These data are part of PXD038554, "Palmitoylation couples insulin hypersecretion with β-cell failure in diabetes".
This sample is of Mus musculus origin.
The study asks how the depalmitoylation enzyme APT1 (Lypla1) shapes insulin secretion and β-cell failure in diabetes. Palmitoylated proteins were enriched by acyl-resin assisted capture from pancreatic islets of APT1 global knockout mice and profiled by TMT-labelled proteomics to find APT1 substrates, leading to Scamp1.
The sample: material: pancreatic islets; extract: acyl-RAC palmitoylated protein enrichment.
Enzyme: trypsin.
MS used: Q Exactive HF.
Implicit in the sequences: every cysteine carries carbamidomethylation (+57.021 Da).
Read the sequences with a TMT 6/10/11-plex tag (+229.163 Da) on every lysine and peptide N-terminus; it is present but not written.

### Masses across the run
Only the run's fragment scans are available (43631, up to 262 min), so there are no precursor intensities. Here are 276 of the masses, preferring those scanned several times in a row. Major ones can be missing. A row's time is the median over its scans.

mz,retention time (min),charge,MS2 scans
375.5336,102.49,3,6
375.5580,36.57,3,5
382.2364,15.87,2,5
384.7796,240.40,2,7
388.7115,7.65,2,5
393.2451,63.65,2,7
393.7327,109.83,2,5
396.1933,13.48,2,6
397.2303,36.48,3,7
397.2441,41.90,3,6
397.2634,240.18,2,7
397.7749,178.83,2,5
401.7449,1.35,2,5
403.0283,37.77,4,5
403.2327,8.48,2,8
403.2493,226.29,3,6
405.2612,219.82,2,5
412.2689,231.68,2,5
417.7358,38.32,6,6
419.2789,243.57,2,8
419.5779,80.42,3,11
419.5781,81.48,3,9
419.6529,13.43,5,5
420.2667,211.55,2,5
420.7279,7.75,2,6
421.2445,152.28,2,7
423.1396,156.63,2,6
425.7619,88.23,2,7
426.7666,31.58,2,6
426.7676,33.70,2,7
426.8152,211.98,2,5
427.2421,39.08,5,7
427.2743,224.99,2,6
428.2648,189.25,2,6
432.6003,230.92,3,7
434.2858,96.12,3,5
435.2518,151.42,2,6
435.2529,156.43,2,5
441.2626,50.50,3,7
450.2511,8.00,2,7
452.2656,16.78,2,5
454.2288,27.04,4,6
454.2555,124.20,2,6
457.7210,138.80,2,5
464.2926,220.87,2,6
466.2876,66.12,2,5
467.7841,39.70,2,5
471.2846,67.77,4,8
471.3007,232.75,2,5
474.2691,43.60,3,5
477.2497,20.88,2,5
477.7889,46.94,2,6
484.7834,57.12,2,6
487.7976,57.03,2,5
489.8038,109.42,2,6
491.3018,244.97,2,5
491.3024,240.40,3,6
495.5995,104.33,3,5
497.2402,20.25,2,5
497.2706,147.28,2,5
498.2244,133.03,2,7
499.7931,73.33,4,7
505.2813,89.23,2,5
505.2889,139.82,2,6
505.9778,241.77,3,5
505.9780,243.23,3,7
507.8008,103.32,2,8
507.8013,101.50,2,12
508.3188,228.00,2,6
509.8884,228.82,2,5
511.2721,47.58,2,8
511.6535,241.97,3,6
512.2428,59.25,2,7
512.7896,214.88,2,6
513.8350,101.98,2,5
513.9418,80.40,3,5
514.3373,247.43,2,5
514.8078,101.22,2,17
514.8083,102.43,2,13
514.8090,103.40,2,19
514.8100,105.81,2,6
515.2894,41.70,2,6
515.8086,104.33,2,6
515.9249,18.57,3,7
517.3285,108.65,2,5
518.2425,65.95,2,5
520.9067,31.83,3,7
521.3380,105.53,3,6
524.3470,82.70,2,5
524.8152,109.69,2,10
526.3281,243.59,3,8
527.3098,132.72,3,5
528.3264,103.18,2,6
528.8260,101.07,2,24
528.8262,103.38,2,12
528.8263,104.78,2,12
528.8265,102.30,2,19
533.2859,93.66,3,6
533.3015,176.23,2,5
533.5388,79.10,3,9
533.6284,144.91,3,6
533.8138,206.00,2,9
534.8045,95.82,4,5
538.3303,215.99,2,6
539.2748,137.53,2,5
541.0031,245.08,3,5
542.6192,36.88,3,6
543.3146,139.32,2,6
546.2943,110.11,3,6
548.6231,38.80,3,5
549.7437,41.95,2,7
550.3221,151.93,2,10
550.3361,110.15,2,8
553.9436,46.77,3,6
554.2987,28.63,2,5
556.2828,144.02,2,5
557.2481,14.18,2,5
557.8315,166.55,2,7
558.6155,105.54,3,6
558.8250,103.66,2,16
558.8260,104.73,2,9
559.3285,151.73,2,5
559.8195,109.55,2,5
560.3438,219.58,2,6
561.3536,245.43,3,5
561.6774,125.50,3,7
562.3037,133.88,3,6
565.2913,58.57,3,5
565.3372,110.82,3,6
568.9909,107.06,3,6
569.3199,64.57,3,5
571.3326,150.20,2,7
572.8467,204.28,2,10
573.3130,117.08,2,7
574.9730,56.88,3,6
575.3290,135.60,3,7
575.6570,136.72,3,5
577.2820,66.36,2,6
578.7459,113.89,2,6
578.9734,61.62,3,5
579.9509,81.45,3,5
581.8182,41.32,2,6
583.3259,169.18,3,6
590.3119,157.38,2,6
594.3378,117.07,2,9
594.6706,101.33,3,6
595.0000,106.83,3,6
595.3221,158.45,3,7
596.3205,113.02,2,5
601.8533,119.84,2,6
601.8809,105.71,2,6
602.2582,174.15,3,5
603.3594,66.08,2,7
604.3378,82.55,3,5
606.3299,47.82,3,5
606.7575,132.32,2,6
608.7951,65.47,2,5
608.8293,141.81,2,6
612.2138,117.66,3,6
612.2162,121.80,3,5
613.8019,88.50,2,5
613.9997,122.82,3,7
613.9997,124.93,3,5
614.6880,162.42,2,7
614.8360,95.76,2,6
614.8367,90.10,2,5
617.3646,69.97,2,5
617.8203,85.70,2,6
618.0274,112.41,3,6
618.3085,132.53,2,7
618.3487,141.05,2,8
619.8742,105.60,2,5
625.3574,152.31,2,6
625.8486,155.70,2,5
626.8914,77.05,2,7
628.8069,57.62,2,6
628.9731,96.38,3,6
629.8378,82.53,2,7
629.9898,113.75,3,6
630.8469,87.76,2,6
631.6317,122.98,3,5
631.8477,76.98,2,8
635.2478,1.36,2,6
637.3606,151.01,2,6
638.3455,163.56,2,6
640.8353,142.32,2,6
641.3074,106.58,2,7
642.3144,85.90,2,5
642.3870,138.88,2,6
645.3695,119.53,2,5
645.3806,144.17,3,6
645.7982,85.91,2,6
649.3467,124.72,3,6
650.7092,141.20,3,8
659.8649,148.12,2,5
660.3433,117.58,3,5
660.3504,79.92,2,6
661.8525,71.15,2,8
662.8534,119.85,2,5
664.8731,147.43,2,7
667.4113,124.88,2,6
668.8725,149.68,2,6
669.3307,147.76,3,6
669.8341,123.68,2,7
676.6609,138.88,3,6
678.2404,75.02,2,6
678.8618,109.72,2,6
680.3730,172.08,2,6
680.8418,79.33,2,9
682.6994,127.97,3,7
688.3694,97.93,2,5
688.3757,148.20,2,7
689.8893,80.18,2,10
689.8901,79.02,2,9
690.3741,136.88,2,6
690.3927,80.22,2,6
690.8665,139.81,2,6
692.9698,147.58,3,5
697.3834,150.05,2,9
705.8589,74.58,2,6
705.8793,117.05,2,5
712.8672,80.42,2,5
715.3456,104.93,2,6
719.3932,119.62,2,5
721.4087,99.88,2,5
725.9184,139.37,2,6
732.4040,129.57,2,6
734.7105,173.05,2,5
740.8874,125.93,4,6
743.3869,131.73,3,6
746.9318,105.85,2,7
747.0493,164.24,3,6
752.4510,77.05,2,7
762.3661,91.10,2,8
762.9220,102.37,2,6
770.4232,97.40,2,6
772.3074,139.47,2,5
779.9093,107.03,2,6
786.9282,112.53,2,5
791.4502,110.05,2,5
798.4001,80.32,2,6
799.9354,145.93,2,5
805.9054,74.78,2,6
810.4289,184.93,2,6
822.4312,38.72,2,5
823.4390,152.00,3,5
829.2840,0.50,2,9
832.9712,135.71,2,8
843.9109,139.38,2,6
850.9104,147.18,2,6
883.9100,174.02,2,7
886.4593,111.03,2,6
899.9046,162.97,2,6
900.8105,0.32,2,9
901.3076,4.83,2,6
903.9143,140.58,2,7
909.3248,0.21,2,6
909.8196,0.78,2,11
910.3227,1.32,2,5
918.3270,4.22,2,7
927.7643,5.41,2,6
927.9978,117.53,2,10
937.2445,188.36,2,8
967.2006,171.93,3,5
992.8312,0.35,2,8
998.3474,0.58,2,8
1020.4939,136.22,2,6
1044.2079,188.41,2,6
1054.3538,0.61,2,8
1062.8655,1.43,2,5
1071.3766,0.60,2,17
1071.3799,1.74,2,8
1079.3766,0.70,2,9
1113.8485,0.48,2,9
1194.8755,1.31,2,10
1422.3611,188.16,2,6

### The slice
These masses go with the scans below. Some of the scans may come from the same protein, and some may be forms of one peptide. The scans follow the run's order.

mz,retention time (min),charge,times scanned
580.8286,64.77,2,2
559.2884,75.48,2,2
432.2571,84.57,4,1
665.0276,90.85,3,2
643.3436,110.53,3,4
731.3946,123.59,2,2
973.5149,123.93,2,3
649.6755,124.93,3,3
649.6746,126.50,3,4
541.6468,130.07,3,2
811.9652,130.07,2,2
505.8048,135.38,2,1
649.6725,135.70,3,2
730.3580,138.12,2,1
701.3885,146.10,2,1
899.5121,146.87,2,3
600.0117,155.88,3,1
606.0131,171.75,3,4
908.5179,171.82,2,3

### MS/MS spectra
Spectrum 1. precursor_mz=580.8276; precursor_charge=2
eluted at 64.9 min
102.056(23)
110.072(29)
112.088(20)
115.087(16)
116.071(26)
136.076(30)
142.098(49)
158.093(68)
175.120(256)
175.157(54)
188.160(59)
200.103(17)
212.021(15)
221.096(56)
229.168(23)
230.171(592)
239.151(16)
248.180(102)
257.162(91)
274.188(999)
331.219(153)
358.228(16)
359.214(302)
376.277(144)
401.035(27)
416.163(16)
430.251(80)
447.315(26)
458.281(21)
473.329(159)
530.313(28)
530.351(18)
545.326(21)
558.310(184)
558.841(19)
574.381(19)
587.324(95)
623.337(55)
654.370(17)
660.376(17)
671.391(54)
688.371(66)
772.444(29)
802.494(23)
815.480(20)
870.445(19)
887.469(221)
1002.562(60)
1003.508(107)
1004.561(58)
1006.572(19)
Proposed peptide: EAQITDVR (confident)
Peak identities:
m/z 274.188: y2
m/z 230.171: tag ion
m/z 359.214: b1
m/z 175.120: y1
m/z 887.469: b6
m/z 558.310: b3
m/z 331.219: a1
m/z 257.162: y2-NH3
m/z 430.251: b2
m/z 158.093: y1-NH3
m/z 671.391: b4
m/z 772.444: b5
m/z 530.313: a3
m/z 102.056: Imm-E
m/z 112.088: Imm-R-NH3
m/z 870.445: b6-NH3
m/z 654.370: b4-NH3
m/z 200.103: internal AQ

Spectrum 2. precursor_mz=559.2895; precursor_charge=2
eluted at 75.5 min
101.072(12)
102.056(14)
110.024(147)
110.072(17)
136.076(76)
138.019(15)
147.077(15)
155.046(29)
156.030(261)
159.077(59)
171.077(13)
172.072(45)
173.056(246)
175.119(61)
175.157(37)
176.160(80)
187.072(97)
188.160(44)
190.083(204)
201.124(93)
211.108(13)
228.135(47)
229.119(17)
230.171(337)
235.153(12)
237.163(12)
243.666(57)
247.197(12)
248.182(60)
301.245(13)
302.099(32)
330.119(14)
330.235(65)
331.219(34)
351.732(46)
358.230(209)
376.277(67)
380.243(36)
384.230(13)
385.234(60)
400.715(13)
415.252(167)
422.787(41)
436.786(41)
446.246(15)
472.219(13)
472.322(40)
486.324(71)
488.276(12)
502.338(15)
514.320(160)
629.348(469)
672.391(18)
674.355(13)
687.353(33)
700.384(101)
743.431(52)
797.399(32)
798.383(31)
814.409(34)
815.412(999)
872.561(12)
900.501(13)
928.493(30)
Proposed peptide: QGVDADING (confident)
Peak identities:
m/z 815.412: b6
m/z 629.348: b4
m/z 230.171: tag ion
m/z 173.056: y2-NH3
m/z 358.230: b1
m/z 190.083: y2
m/z 415.252: b2
m/z 514.320: b3
m/z 700.384: b5
m/z 187.072: internal DA
m/z 201.124: internal DI-CO
m/z 486.324: a3
m/z 330.235: a1
m/z 159.077: internal DA-CO
m/z 228.135: internal IN
m/z 172.072: y2-H2O
m/z 797.399: b6-H2O
m/z 302.099: internal DAD
m/z 798.383: b6-NH3
m/z 928.493: b7
m/z 672.391: a5
m/z 229.119: internal DI
m/z 900.501: a7
m/z 101.072: Imm-Q

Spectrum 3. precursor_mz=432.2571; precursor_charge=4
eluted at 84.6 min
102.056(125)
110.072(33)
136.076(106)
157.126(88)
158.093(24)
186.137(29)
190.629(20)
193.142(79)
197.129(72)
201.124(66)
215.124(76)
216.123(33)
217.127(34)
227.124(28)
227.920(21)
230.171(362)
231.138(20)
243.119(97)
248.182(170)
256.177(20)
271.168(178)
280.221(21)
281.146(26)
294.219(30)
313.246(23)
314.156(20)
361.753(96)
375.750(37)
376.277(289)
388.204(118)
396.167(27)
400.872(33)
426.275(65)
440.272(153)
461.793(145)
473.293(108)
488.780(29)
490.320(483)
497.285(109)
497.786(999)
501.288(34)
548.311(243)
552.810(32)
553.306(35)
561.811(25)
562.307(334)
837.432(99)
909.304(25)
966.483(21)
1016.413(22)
Proposed peptide: KYEDEINK (confident)
Peak identities:
m/z 497.786: b4++
m/z 490.320: y2
m/z 230.171: tag ion
m/z 562.307: b5++
m/z 376.277: y1
m/z 440.272: b3++
m/z 102.056: Imm-E
m/z 473.293: y2-NH3
m/z 136.076: Imm-Y
m/z 375.750: b2++
m/z 553.306: b5-H2O++
m/z 294.219: b1++
m/z 488.780: b4-H2O++

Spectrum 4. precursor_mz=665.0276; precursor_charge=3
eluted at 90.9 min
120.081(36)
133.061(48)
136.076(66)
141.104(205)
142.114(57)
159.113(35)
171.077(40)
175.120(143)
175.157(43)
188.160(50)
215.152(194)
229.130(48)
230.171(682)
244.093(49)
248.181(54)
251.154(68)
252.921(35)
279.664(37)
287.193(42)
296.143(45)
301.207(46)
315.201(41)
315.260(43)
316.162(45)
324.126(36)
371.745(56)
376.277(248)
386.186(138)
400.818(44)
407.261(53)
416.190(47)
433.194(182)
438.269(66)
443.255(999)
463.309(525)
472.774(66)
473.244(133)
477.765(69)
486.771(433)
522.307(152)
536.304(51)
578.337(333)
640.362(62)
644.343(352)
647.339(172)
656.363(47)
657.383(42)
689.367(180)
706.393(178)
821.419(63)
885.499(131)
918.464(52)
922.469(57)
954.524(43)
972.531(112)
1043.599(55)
Proposed peptide: RDGVLDSVTDQDSK (confident)
Peak identities:
m/z 443.255: b6++
m/z 230.171: tag ion
m/z 463.309: y2
m/z 486.771: b7++
m/z 644.343: b10++
m/z 578.337: y3
m/z 376.277: y1
m/z 689.367: y4-NH3
m/z 706.393: y4
m/z 885.499: b6
m/z 972.531: b7
m/z 477.765: b7-H2O++
m/z 251.154: b2++
m/z 821.419: y5
m/z 640.362: b4-NH3
m/z 922.469: y6
m/z 536.304: b8++
m/z 244.093: internal DQ
m/z 954.524: b7-H2O
m/z 657.383: b4
m/z 279.664: b3++

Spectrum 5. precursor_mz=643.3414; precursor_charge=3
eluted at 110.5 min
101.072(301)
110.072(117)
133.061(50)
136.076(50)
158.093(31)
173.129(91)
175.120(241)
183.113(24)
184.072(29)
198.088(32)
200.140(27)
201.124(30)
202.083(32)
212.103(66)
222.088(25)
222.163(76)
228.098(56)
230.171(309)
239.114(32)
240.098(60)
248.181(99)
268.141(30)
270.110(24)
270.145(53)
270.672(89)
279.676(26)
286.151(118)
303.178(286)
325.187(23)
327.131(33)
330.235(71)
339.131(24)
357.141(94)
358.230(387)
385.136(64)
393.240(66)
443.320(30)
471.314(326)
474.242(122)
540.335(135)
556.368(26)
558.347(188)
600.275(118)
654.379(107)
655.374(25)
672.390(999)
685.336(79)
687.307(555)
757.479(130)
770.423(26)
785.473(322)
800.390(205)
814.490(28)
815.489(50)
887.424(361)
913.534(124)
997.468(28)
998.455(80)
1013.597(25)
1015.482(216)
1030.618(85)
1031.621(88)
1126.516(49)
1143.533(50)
Proposed peptide: QISNLQQSISD[Dehydrated]AEQR (possible) / QISNLQQSISDAE[Dehydrated]QR (unlikely)
Peak identities (best match):
m/z 672.390: b4
m/z 687.307: y6
m/z 358.230: b1
m/z 887.424: y8
m/z 471.314: b2
m/z 785.473: b5
m/z 230.171: tag ion
m/z 101.072: Imm-Q
m/z 303.178: y2
m/z 175.120: y1
m/z 1015.482: y9
m/z 800.390: y7
m/z 558.347: b3
m/z 540.335: b3-H2O
m/z 757.479: a5
m/z 913.534: b6
m/z 600.275: y5
m/z 286.151: y2-NH3
m/z 654.379: b4-H2O
m/z 173.129: internal IS-CO
m/z 998.455: y9-NH3
m/z 330.235: a1
m/z 385.136: internal SD[Dehydrated]AE
m/z 1143.533: y10
m/z 1126.516: y10-NH3
m/z 202.083: internal SN
m/z 158.093: y1-NH3
m/z 443.320: a2
m/z 201.124: internal IS
m/z 184.072: internal SN-H2O
m/z 997.468: y9-H2O
m/z 183.113: internal IS-H2O

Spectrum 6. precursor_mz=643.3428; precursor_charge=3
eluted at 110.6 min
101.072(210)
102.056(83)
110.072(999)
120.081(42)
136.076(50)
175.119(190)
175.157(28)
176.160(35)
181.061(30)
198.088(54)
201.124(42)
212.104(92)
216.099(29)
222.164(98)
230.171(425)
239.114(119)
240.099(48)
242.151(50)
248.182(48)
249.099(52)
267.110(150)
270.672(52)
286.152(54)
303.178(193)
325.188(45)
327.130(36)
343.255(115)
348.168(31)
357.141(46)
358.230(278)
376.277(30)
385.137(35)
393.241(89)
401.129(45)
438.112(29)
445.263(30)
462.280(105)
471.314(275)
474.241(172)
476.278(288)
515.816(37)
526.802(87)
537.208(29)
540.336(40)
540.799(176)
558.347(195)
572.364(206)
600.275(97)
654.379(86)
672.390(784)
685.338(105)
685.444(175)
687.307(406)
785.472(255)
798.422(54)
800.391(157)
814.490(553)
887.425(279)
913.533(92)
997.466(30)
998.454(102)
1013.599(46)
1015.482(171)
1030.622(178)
Proposed peptide: QISNLQQSISD[Dehydrated]AEQR (possible) / QISNLQQSISDAE[Dehydrated]QR (unlikely)
Peak identities (best match):
m/z 672.390: b4
m/z 230.171: tag ion
m/z 687.307: y6
m/z 887.425: y8
m/z 358.230: b1
m/z 471.314: b2
m/z 785.472: b5
m/z 101.072: Imm-Q
m/z 558.347: b3
m/z 303.178: y2
m/z 175.119: y1
m/z 1015.482: y9
m/z 800.391: y7
m/z 998.454: y9-NH3
m/z 600.275: y5
m/z 913.533: b6
m/z 654.379: b4-H2O
m/z 102.056: Imm-E
m/z 198.088: internal QS-H2O
m/z 286.152: y2-NH3
m/z 242.151: internal LQ
m/z 201.124: internal IS
m/z 540.336: b3-H2O
m/z 385.137: internal SD[Dehydrated]AE
m/z 997.466: y9-H2O
m/z 216.099: internal QS

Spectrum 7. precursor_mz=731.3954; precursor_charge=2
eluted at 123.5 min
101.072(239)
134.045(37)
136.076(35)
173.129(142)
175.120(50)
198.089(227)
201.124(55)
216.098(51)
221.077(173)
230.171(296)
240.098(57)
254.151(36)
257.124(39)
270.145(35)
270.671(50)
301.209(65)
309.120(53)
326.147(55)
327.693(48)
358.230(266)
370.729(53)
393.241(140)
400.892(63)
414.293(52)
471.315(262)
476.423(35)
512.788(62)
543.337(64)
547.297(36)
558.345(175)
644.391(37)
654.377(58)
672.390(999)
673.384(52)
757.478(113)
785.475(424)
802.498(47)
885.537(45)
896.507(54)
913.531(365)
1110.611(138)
Proposed peptide: QISNLQQSISD (confident)
Peak identities:
m/z 672.390: b4
m/z 785.475: b5
m/z 913.531: b6
m/z 230.171: tag ion
m/z 358.230: b1
m/z 471.315: b2
m/z 101.072: Imm-Q
m/z 198.089: internal QS-H2O
m/z 558.345: b3
m/z 221.077: y2
m/z 173.129: internal IS-CO
m/z 1110.611: b8-H2O
m/z 757.478: a5
m/z 654.377: b4-H2O
m/z 201.124: internal IS
m/z 896.507: b6-NH3
m/z 216.098: internal QS
m/z 885.537: a6
m/z 257.124: internal QQ
m/z 644.391: a4
m/z 134.045: y1

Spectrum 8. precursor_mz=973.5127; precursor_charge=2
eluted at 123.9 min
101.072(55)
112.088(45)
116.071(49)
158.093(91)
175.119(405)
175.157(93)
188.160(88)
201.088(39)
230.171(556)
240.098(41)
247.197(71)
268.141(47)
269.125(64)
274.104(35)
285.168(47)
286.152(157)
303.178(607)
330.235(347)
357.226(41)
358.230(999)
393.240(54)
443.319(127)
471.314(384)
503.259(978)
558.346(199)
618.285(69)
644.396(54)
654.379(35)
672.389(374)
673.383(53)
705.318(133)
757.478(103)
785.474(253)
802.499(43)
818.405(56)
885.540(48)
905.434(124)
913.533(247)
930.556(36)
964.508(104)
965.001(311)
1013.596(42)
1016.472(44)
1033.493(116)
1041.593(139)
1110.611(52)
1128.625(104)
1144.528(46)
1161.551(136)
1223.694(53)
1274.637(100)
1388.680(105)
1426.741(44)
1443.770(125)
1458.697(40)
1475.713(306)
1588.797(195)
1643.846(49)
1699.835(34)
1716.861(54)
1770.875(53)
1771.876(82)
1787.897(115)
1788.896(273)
Compared with scan 7, the neutral mass is about 484.23 Da heavier. Shared peaks include scan 7's b1, b2, b3, b4, b5 and b6. Shifted by that mass: scan 7's y1 to 618.285 (y5 here), y2 to 705.318 (y6 here).
Proposed peptide: QISNLQQSISDAEQR (confident)
Peak identities:
m/z 358.230: b1
m/z 503.259: y4
m/z 303.178: y2
m/z 230.171: tag ion
m/z 175.119: y1
m/z 471.314: b2
m/z 672.389: b4
m/z 330.235: a1
m/z 965.001: precursor-NH3++
m/z 1475.713: y13
m/z 785.474: b5
m/z 913.533: b6
m/z 558.346: b3
m/z 1588.797: y14
m/z 286.152: y2-NH3
m/z 1041.593: b7
m/z 1161.551: y10
m/z 705.318: y6
m/z 443.319: a2
m/z 1443.770: b11
m/z 905.434: y8
m/z 1033.493: y9
m/z 1388.680: y12
m/z 1128.625: b8
m/z 964.508: precursor-H2O++
m/z 757.478: a5
m/z 1274.637: y11
m/z 158.093: y1-NH3
m/z 618.285: y5
m/z 818.405: y7
m/z 101.072: Imm-Q
m/z 644.396: a4
m/z 1223.694: b9-H2O
m/z 1110.611: b8-H2O
m/z 1643.846: b13
m/z 885.540: a6
m/z 285.168: y2-H2O
m/z 1144.528: y10-NH3
m/z 112.088: Imm-R-NH3
m/z 1426.741: b11-NH3
m/z 1016.472: y9-NH3
m/z 1013.596: a7
m/z 1458.697: y13-NH3
m/z 201.088: internal AE
m/z 274.104: internal SDA
m/z 654.379: b4-H2O

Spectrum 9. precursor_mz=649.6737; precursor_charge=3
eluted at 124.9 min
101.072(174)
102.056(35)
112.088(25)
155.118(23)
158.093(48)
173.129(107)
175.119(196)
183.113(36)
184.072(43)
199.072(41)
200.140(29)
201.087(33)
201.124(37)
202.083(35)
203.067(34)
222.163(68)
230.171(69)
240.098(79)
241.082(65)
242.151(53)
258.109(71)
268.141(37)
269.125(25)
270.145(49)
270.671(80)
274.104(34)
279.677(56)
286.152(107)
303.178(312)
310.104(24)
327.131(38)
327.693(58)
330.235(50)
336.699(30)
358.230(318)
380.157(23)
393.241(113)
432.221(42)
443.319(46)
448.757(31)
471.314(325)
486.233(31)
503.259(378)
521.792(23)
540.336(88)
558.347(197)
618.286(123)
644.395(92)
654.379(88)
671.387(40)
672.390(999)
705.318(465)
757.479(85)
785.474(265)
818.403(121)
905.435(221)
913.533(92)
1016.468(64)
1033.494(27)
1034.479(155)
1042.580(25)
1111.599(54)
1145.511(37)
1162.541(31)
Against scan 8, this peptide measures about 0.99 Da heavier. The peaks in common include that scan's b6, y1, y2, y4, y5, y6, y7 and y8. Moved by the same mass: that scan's b7 to 1042.580, y9 to 1034.479, y10 to 1162.541.
Proposed peptide: QISNLQQ[Deamidated]SISDAEQR (confident)
Peak identities:
m/z 672.390: b4
m/z 705.318: y6
m/z 503.259: y4
m/z 471.314: b2
m/z 358.230: b1
m/z 303.178: y2
m/z 785.474: b5
m/z 905.435: y8
m/z 558.347: b3
m/z 175.119: y1
m/z 101.072: Imm-Q
m/z 1034.479: y9
m/z 618.286: y5
m/z 818.403: y7
m/z 173.129: internal IS-CO
m/z 286.152: y2-NH3
m/z 913.533: b6
m/z 644.395: a4
m/z 654.379: b4-H2O
m/z 540.336: b3-H2O
m/z 757.479: a5
m/z 258.109: internal QQ[Deamidated]
m/z 230.171: tag ion
m/z 1016.468: y9-H2O
m/z 1111.599: b8-H2O
m/z 242.151: internal LQ
m/z 330.235: a1
m/z 158.093: y1-NH3
m/z 443.319: a2
m/z 184.072: internal SN-H2O
m/z 432.221: y3
m/z 1145.511: y10-NH3
m/z 201.124: internal IS
m/z 183.113: internal IS-H2O
m/z 202.083: internal SN
m/z 102.056: Imm-E
m/z 274.104: internal SDA
m/z 203.067: internal SD
m/z 201.087: internal AE
m/z 486.233: y4-NH3
m/z 1162.541: y10
m/z 1042.580: b7
m/z 112.088: Imm-R-NH3

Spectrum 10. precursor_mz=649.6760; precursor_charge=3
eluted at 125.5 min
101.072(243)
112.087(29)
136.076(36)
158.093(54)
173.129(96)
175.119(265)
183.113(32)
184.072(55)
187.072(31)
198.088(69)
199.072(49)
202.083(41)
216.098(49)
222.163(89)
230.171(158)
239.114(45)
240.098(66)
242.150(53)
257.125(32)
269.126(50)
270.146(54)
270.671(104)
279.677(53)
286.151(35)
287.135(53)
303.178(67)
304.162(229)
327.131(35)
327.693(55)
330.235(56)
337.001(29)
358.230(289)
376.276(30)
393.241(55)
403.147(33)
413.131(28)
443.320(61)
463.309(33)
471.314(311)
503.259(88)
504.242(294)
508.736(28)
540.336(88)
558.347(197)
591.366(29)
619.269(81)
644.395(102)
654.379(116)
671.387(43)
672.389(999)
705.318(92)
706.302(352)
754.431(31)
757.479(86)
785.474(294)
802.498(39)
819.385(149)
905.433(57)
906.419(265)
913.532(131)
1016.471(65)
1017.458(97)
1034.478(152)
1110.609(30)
Same precursor as scan 9. A modification may sit on another residue here, which would move the fragments between the two sites. The peaks in common include scan 9's b1, b2, b3, b4, b5, b6, y1 and y9.
Proposed peptide: QISNLQQSISDAEQ[Deamidated]R (confident)
Peak identities:
m/z 672.389: b4
m/z 706.302: y6
m/z 471.314: b2
m/z 504.242: y4
m/z 785.474: b5
m/z 358.230: b1
m/z 175.119: y1
m/z 906.419: y8
m/z 101.072: Imm-Q
m/z 304.162: y2
m/z 558.347: b3
m/z 230.171: tag ion
m/z 1034.478: y9
m/z 819.385: y7
m/z 913.532: b6
m/z 654.379: b4-H2O
m/z 644.395: a4
m/z 1017.458: y9-NH3
m/z 540.336: b3-H2O
m/z 757.479: a5
m/z 619.269: y5
m/z 198.088: internal QS-H2O
m/z 1016.471: y9-H2O
m/z 443.320: a2
m/z 330.235: a1
m/z 184.072: internal SN-H2O
m/z 158.093: y1-NH3
m/z 242.150: internal LQ
m/z 287.135: y2-NH3
m/z 216.098: internal QS
m/z 202.083: internal SN
m/z 286.151: y2-H2O
m/z 403.147: internal SDAE
m/z 257.125: internal QQ
m/z 187.072: internal DA
m/z 1110.609: b8-H2O
m/z 112.087: Imm-R-NH3
m/z 508.736: y9-H2O++

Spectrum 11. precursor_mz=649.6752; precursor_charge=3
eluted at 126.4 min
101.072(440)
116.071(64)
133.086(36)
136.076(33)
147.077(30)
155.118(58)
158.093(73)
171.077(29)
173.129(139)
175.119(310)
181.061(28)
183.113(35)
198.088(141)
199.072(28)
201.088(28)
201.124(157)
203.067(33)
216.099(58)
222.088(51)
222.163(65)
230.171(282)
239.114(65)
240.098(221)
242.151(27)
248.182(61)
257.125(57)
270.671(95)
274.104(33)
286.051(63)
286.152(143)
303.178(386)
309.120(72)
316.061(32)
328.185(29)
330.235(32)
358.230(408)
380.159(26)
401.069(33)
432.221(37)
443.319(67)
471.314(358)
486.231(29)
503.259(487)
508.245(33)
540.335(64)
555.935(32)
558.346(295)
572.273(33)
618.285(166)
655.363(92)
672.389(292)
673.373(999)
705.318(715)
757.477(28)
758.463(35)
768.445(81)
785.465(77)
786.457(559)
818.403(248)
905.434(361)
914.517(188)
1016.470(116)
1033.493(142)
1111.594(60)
Same precursor as scan 10. A modification may sit on another residue here, which would move the fragments between the two sites. The peaks in common include scan 10's b1, b2, b3 and y1.
Proposed peptide: QISN[Deamidated]LQQSISDAEQR (probable)
Peak identities:
m/z 673.373: b4
m/z 705.318: y6
m/z 786.457: b5
m/z 503.259: y4
m/z 101.072: Imm-Q
m/z 358.230: b1
m/z 303.178: y2
m/z 905.434: y8
m/z 471.314: b2
m/z 175.119: y1
m/z 558.346: b3
m/z 230.171: tag ion
m/z 818.403: y7
m/z 914.517: b6
m/z 618.285: y5
m/z 201.124: internal IS
m/z 286.152: y2-NH3
m/z 1033.493: y9
m/z 198.088: internal QS-H2O
m/z 173.129: internal IS-CO
m/z 1016.470: y9-NH3
m/z 655.363: b4-H2O
m/z 768.445: b5-H2O
m/z 158.093: y1-NH3
m/z 443.319: a2
m/z 540.335: b3-H2O
m/z 1111.594: b8-H2O
m/z 216.099: internal QS
m/z 257.125: internal QQ
m/z 432.221: y3
m/z 183.113: internal IS-H2O
m/z 758.463: a5
m/z 274.104: internal SDA
m/z 508.245: y9-H2O++
m/z 572.273: y10-H2O++
m/z 203.067: internal SN[Deamidated]
m/z 330.235: a1
m/z 486.231: y4-NH3
m/z 201.088: internal AE
m/z 242.151: internal LQ

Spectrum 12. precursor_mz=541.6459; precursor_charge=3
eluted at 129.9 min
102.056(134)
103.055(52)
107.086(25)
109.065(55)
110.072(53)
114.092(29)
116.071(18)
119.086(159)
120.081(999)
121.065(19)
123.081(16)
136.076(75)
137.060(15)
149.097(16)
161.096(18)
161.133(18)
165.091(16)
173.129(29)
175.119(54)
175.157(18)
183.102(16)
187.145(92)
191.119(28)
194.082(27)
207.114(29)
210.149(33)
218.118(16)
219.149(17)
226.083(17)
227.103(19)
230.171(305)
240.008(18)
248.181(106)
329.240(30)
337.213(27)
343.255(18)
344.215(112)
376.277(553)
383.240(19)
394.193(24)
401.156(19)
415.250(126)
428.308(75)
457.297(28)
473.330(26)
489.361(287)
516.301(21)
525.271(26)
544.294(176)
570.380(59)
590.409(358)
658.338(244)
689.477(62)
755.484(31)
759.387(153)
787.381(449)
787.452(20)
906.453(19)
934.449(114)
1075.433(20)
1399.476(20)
Proposed peptide: NAENEFVTIK (confident)
Peak identities:
m/z 120.081: Imm-F
m/z 376.277: y1
m/z 787.381: b5
m/z 590.409: y3
m/z 230.171: tag ion
m/z 489.361: y2
m/z 658.338: b4
m/z 544.294: b3
m/z 759.387: a5
m/z 102.056: Imm-E
m/z 415.250: b2
m/z 934.449: b6
m/z 344.215: b1
m/z 689.477: y4
m/z 516.301: a3
m/z 906.453: a6

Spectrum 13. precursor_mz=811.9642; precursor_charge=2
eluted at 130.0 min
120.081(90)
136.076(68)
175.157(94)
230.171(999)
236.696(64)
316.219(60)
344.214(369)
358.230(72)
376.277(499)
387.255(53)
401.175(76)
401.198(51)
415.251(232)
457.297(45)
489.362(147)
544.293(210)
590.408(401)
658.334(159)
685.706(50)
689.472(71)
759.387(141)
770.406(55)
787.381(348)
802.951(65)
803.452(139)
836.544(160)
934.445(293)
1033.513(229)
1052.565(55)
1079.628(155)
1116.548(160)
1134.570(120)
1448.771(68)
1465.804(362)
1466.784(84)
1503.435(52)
Same neutral mass as scan 12, at another charge and at about the same time. The peaks in common include that scan's b3, b4, b5, b6, y1, y2, y3 and y4.
Proposed peptide: NAENEFVTIK (confident)
Peak identities:
m/z 230.171: tag ion
m/z 376.277: y1
m/z 590.408: y3
m/z 344.214: b1
m/z 787.381: b5
m/z 934.445: b6
m/z 415.251: b2
m/z 1033.513: b7
m/z 544.293: b3
m/z 1116.548: b8-H2O
m/z 836.544: y5
m/z 658.334: b4
m/z 1079.628: y7
m/z 489.362: y2
m/z 759.387: a5
m/z 803.452: precursor-NH3++
m/z 1134.570: b8
m/z 120.081: Imm-F
m/z 689.472: y4
m/z 802.951: precursor-H2O++
m/z 316.219: a1
m/z 387.255: a2

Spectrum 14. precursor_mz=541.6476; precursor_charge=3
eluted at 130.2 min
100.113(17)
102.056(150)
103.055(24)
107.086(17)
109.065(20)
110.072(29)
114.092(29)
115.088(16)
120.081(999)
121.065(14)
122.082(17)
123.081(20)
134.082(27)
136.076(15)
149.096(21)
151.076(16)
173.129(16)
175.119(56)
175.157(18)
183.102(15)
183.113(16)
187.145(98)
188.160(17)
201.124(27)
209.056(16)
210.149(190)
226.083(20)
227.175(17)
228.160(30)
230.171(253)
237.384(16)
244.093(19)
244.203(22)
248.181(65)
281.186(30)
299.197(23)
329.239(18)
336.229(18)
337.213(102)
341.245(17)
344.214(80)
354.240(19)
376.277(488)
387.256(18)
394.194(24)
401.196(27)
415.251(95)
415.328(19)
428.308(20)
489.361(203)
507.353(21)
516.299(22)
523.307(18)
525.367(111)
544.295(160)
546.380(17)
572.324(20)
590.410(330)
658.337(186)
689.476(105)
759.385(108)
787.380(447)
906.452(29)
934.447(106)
The same precursor as scan 12 and at about the same time. Shared peaks include that scan's b3, b4, b5, b6, y1, y2, y3 and y4.
Proposed peptide: NAENEFVTIK (confident)
Peak identities:
m/z 120.081: Imm-F
m/z 376.277: y1
m/z 787.380: b5
m/z 590.410: y3
m/z 230.171: tag ion
m/z 489.361: y2
m/z 658.337: b4
m/z 544.295: b3
m/z 102.056: Imm-E
m/z 759.385: a5
m/z 934.447: b6
m/z 689.476: y4
m/z 415.251: b2
m/z 344.214: b1
m/z 906.452: a6
m/z 201.124: internal VT
m/z 516.299: a3
m/z 226.083: internal EN-H2O
m/z 244.093: internal EN
m/z 387.256: a2
m/z 183.113: internal VT-H2O
m/z 173.129: internal VT-CO

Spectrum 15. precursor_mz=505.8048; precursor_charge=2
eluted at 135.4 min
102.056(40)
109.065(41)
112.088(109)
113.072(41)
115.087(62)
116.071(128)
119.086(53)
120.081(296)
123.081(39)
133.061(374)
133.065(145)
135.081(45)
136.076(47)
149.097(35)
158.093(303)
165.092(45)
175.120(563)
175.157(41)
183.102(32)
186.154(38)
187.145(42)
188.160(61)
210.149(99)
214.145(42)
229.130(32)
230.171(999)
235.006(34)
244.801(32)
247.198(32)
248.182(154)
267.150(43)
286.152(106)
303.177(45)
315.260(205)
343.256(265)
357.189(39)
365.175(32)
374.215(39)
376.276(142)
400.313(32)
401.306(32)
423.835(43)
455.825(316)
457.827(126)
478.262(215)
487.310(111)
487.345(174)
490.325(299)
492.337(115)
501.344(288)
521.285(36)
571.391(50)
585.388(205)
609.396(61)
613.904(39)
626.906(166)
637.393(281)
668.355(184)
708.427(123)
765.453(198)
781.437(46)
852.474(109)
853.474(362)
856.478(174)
Proposed peptide: LFFAGAR (confident)
Peak identities:
m/z 230.171: tag ion
m/z 175.120: y1
m/z 158.093: y1-NH3
m/z 490.325: b2
m/z 120.081: Imm-F
m/z 637.393: b3
m/z 343.256: b1
m/z 315.260: a1
m/z 765.453: b5
m/z 668.355: y6
m/z 708.427: b4
m/z 112.088: Imm-R-NH3
m/z 286.152: y3-NH3
m/z 609.396: a3
m/z 303.177: y3
m/z 357.189: y4-NH3
m/z 374.215: y4
m/z 521.285: y5
m/z 229.130: y2-NH3

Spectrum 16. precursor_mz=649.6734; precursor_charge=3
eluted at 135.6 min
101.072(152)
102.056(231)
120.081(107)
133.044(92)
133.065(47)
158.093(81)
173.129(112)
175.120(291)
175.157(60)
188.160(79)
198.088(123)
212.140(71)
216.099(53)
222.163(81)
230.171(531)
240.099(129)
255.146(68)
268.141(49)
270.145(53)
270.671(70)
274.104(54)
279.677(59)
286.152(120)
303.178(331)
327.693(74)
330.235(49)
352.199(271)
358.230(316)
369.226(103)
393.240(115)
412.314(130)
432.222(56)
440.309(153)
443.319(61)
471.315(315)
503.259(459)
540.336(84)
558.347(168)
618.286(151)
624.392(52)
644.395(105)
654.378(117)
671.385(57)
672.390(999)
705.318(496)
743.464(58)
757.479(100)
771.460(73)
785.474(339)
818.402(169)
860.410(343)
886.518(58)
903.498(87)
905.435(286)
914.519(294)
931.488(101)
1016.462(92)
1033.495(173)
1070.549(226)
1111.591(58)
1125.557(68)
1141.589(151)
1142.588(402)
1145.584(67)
Same precursor as scan 9, but 11 min later. A modification may sit on another residue here, which would move the fragments between the two sites. The peaks in common include that scan's y1, y2, y3, y4, y5, y6, y7 and y8.
Proposed peptide: QISNLQ[Deamidated]QSISDAEQR (confident)
Peak identities:
m/z 672.390: b4
m/z 230.171: tag ion
m/z 705.318: y6
m/z 503.259: y4
m/z 785.474: b5
m/z 303.178: y2
m/z 358.230: b1
m/z 471.315: b2
m/z 914.519: b6
m/z 175.120: y1
m/z 905.435: y8
m/z 102.056: Imm-E
m/z 1033.495: y9
m/z 818.402: y7
m/z 558.347: b3
m/z 101.072: Imm-Q
m/z 618.286: y5
m/z 198.088: internal QS-H2O
m/z 286.152: y2-NH3
m/z 654.378: b4-H2O
m/z 644.395: a4
m/z 757.479: a5
m/z 1016.462: y9-NH3
m/z 540.336: b3-H2O
m/z 158.093: y1-NH3
m/z 443.319: a2
m/z 1111.591: b8-H2O
m/z 886.518: a6
m/z 432.222: y3
m/z 274.104: internal SDA
m/z 216.099: internal QS
m/z 330.235: a1

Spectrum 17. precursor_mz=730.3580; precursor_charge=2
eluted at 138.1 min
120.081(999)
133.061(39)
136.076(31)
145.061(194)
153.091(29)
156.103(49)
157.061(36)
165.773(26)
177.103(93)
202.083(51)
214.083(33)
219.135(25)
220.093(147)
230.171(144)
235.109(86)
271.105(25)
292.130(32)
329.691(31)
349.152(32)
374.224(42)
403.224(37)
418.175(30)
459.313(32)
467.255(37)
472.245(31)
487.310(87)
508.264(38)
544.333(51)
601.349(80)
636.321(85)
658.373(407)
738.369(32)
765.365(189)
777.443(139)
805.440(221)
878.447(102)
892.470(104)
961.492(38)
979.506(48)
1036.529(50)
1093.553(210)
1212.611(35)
Proposed peptide: GSLGGGFSSGGFSGG (confident)
Peak identities:
m/z 120.081: Imm-F
m/z 658.373: b6
m/z 805.440: b7
m/z 1093.553: b11
m/z 145.061: internal SG
m/z 220.093: y3
m/z 230.171: tag ion
m/z 777.443: a7
m/z 892.470: b8
m/z 487.310: b3
m/z 235.109: internal FS
m/z 601.349: b5
m/z 202.083: y3-H2O
m/z 544.333: b4
m/z 1036.529: b10
m/z 979.506: b9
m/z 374.224: b2
m/z 133.061: y2
m/z 961.492: b9-H2O
m/z 292.130: internal GFS
m/z 459.313: a3
m/z 349.152: y4-H2O

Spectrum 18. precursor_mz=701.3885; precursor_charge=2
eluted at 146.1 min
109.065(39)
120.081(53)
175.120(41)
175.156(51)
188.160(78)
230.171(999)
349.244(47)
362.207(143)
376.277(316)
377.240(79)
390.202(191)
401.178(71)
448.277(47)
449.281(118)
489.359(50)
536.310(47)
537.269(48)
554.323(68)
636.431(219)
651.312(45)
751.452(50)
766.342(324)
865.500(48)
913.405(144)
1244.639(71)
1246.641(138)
Proposed peptide: CFNDFIK (confident)
Peak identities:
m/z 230.171: tag ion
m/z 766.342: b4
m/z 376.277: y1
m/z 636.431: y3
m/z 390.202: b1
m/z 913.405: b5
m/z 362.207: a1
m/z 120.081: Imm-F
m/z 489.359: y2
m/z 751.452: y4
m/z 865.500: y5
m/z 537.269: b2
m/z 651.312: b3

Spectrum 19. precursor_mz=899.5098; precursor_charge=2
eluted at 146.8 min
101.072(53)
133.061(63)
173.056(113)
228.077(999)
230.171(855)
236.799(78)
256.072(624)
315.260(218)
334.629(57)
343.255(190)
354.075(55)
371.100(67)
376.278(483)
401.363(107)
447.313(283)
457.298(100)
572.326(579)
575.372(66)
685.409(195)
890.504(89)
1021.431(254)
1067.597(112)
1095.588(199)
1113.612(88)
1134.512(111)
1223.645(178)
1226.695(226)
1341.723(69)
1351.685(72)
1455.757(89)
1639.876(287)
Proposed peptide: LNDLED[Dehydrated]ALQQAK (possible) / LNDLE[Dehydrated]DALQQAK (unlikely)
Peak identities (best match):
m/z 230.171: tag ion
m/z 572.326: b3
m/z 376.278: y1
m/z 447.313: y2
m/z 1226.695: y9
m/z 315.260: a1
m/z 1095.588: b8
m/z 685.409: b4
m/z 343.255: b1
m/z 1223.645: b9
m/z 1067.597: a8
m/z 457.298: b2
m/z 890.504: precursor-H2O++
m/z 1455.757: y11
m/z 1113.612: y8
m/z 1341.723: y10
m/z 575.372: y3
m/z 101.072: Imm-Q

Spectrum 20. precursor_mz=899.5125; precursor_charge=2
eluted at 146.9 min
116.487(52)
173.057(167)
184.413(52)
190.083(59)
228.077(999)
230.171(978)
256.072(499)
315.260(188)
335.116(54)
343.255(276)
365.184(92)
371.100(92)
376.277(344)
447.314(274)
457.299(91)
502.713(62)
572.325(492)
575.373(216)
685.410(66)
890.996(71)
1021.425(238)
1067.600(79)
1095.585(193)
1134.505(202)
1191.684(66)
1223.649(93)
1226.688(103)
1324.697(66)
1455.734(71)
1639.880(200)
Proposed peptide: LNDLED[Dehydrated]ALQQAK (possible) / LNDLE[Dehydrated]DALQQAK (unlikely)
Peak identities (best match):
m/z 230.171: tag ion
m/z 572.325: b3
m/z 376.277: y1
m/z 343.255: b1
m/z 447.314: y2
m/z 575.373: y3
m/z 1095.585: b8
m/z 315.260: a1
m/z 1226.688: y9
m/z 1223.649: b9
m/z 457.299: b2
m/z 1067.600: a8
m/z 890.996: precursor-NH3++
m/z 1324.697: y10-NH3
m/z 685.410: b4

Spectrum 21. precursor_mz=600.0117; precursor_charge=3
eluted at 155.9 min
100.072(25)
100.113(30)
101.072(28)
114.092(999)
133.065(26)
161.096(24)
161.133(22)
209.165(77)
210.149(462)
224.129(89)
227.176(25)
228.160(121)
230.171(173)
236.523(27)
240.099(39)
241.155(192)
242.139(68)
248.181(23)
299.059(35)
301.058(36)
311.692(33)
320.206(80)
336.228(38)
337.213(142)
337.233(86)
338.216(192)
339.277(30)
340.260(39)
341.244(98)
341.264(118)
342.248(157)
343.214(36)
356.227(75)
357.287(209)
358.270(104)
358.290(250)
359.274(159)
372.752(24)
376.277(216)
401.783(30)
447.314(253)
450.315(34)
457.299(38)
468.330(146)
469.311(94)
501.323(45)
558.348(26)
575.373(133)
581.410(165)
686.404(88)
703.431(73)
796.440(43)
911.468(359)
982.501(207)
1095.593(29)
Proposed peptide: LND[Dehydrated]LEDALQQAK (possible) / LNDLE[Dehydrated]DALQQAK (unlikely)
Peak identities (best match):
m/z 911.468: b6
m/z 447.314: y2
m/z 376.277: y1
m/z 982.501: b7
m/z 230.171: tag ion
m/z 575.373: y3
m/z 686.404: y4-NH3
m/z 703.431: y4
m/z 796.440: b5
m/z 457.299: b2
m/z 1095.593: b8
m/z 101.072: Imm-Q
m/z 558.348: y3-NH3

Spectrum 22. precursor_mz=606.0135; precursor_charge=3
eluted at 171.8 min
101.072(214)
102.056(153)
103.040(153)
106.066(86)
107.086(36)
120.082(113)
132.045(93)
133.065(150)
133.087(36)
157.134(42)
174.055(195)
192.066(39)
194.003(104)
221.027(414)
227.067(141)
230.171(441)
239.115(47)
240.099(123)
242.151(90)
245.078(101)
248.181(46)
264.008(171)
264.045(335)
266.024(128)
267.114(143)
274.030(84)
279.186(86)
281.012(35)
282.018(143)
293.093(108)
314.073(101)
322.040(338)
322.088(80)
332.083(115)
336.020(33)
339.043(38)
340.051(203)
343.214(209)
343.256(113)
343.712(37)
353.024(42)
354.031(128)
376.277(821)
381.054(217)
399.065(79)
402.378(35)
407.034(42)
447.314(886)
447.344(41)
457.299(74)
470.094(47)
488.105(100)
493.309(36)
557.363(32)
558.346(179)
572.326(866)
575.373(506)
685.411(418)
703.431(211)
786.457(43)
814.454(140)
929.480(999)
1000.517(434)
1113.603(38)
Proposed peptide: LNDLEDALQQAK (confident)
Peak identities:
m/z 929.480: b6
m/z 447.314: y2
m/z 572.326: b3
m/z 376.277: y1
m/z 575.373: y3
m/z 230.171: tag ion
m/z 1000.517: b7
m/z 685.411: b4
m/z 101.072: Imm-Q
m/z 703.431: y4
m/z 558.346: y3-NH3
m/z 102.056: Imm-E
m/z 227.067: internal ED-H2O
m/z 814.454: b5
m/z 343.256: b1
m/z 245.078: internal ED
m/z 242.151: internal LQ
m/z 457.299: b2
m/z 786.457: a5
m/z 1113.603: b8
m/z 557.363: y3-H2O

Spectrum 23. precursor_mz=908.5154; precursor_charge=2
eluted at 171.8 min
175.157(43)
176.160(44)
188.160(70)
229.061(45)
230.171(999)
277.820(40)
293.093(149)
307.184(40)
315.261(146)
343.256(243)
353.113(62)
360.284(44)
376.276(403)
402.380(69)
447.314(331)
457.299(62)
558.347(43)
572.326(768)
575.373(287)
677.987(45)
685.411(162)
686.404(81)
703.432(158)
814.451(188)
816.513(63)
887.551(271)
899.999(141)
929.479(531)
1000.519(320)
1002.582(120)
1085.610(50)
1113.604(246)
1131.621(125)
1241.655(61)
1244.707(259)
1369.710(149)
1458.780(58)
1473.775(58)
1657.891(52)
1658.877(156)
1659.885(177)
Same neutral mass as scan 22, at another charge and at about the same time. Recurring here: scan 22's b5, b6, b7, b8, y1, y2, y3 and y4.
Proposed peptide: LNDLEDALQQAK (confident)
Peak identities:
m/z 230.171: tag ion
m/z 572.326: b3
m/z 929.479: b6
m/z 376.276: y1
m/z 447.314: y2
m/z 1000.519: b7
m/z 575.373: y3
m/z 887.551: y6
m/z 1244.707: y9
m/z 1113.604: b8
m/z 343.256: b1
m/z 814.451: b5
m/z 685.411: b4
m/z 703.432: y4
m/z 1369.710: b10
m/z 315.261: a1
m/z 899.999: precursor-NH3++
m/z 1131.621: y8
m/z 1002.582: y7
m/z 686.404: y4-NH3
m/z 816.513: y5
m/z 457.299: b2
m/z 1241.655: b9
m/z 1473.775: y11
m/z 1085.610: a8
m/z 558.347: y3-NH3

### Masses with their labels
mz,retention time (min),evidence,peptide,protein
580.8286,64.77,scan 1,EAQITDVR,-
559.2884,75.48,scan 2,QGVDADING,-
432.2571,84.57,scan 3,KYEDEINK,-
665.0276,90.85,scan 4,RDGVLDSVTDQDSK,-
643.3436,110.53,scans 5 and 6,QISNLQQSISD[Dehydrated]AEQR (site uncertain),-
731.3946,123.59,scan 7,QISNLQQSISD,-
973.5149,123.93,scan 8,QISNLQQSISDAEQR,-
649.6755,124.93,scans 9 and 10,QISNLQQ[Deamidated]SISDAEQR,-
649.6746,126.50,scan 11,QISN[Deamidated]LQQSISDAEQR,-
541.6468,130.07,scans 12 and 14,NAENEFVTIK,-
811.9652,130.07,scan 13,NAENEFVTIK,-
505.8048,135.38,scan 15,LFFAGAR,Slc7a8
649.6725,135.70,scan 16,QISNLQ[Deamidated]QSISDAEQR,-
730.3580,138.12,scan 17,GSLGGGFSSGGFSGG,-
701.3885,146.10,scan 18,CFNDFIK,Slc7a8
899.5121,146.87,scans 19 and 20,LNDLED[Dehydrated]ALQQAK (site uncertain),-
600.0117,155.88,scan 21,LND[Dehydrated]LEDALQQAK (site uncertain),-
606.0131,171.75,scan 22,LNDLEDALQQAK,-
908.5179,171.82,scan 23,LNDLEDALQQAK,-

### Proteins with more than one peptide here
- Scans 15 and 18: 2 peptides of Large neutral amino acids transporter small subunit 2 (Slc7a8, Q9QXW9). These scans cover residues 339-345 and 474-480 of its 531 residues.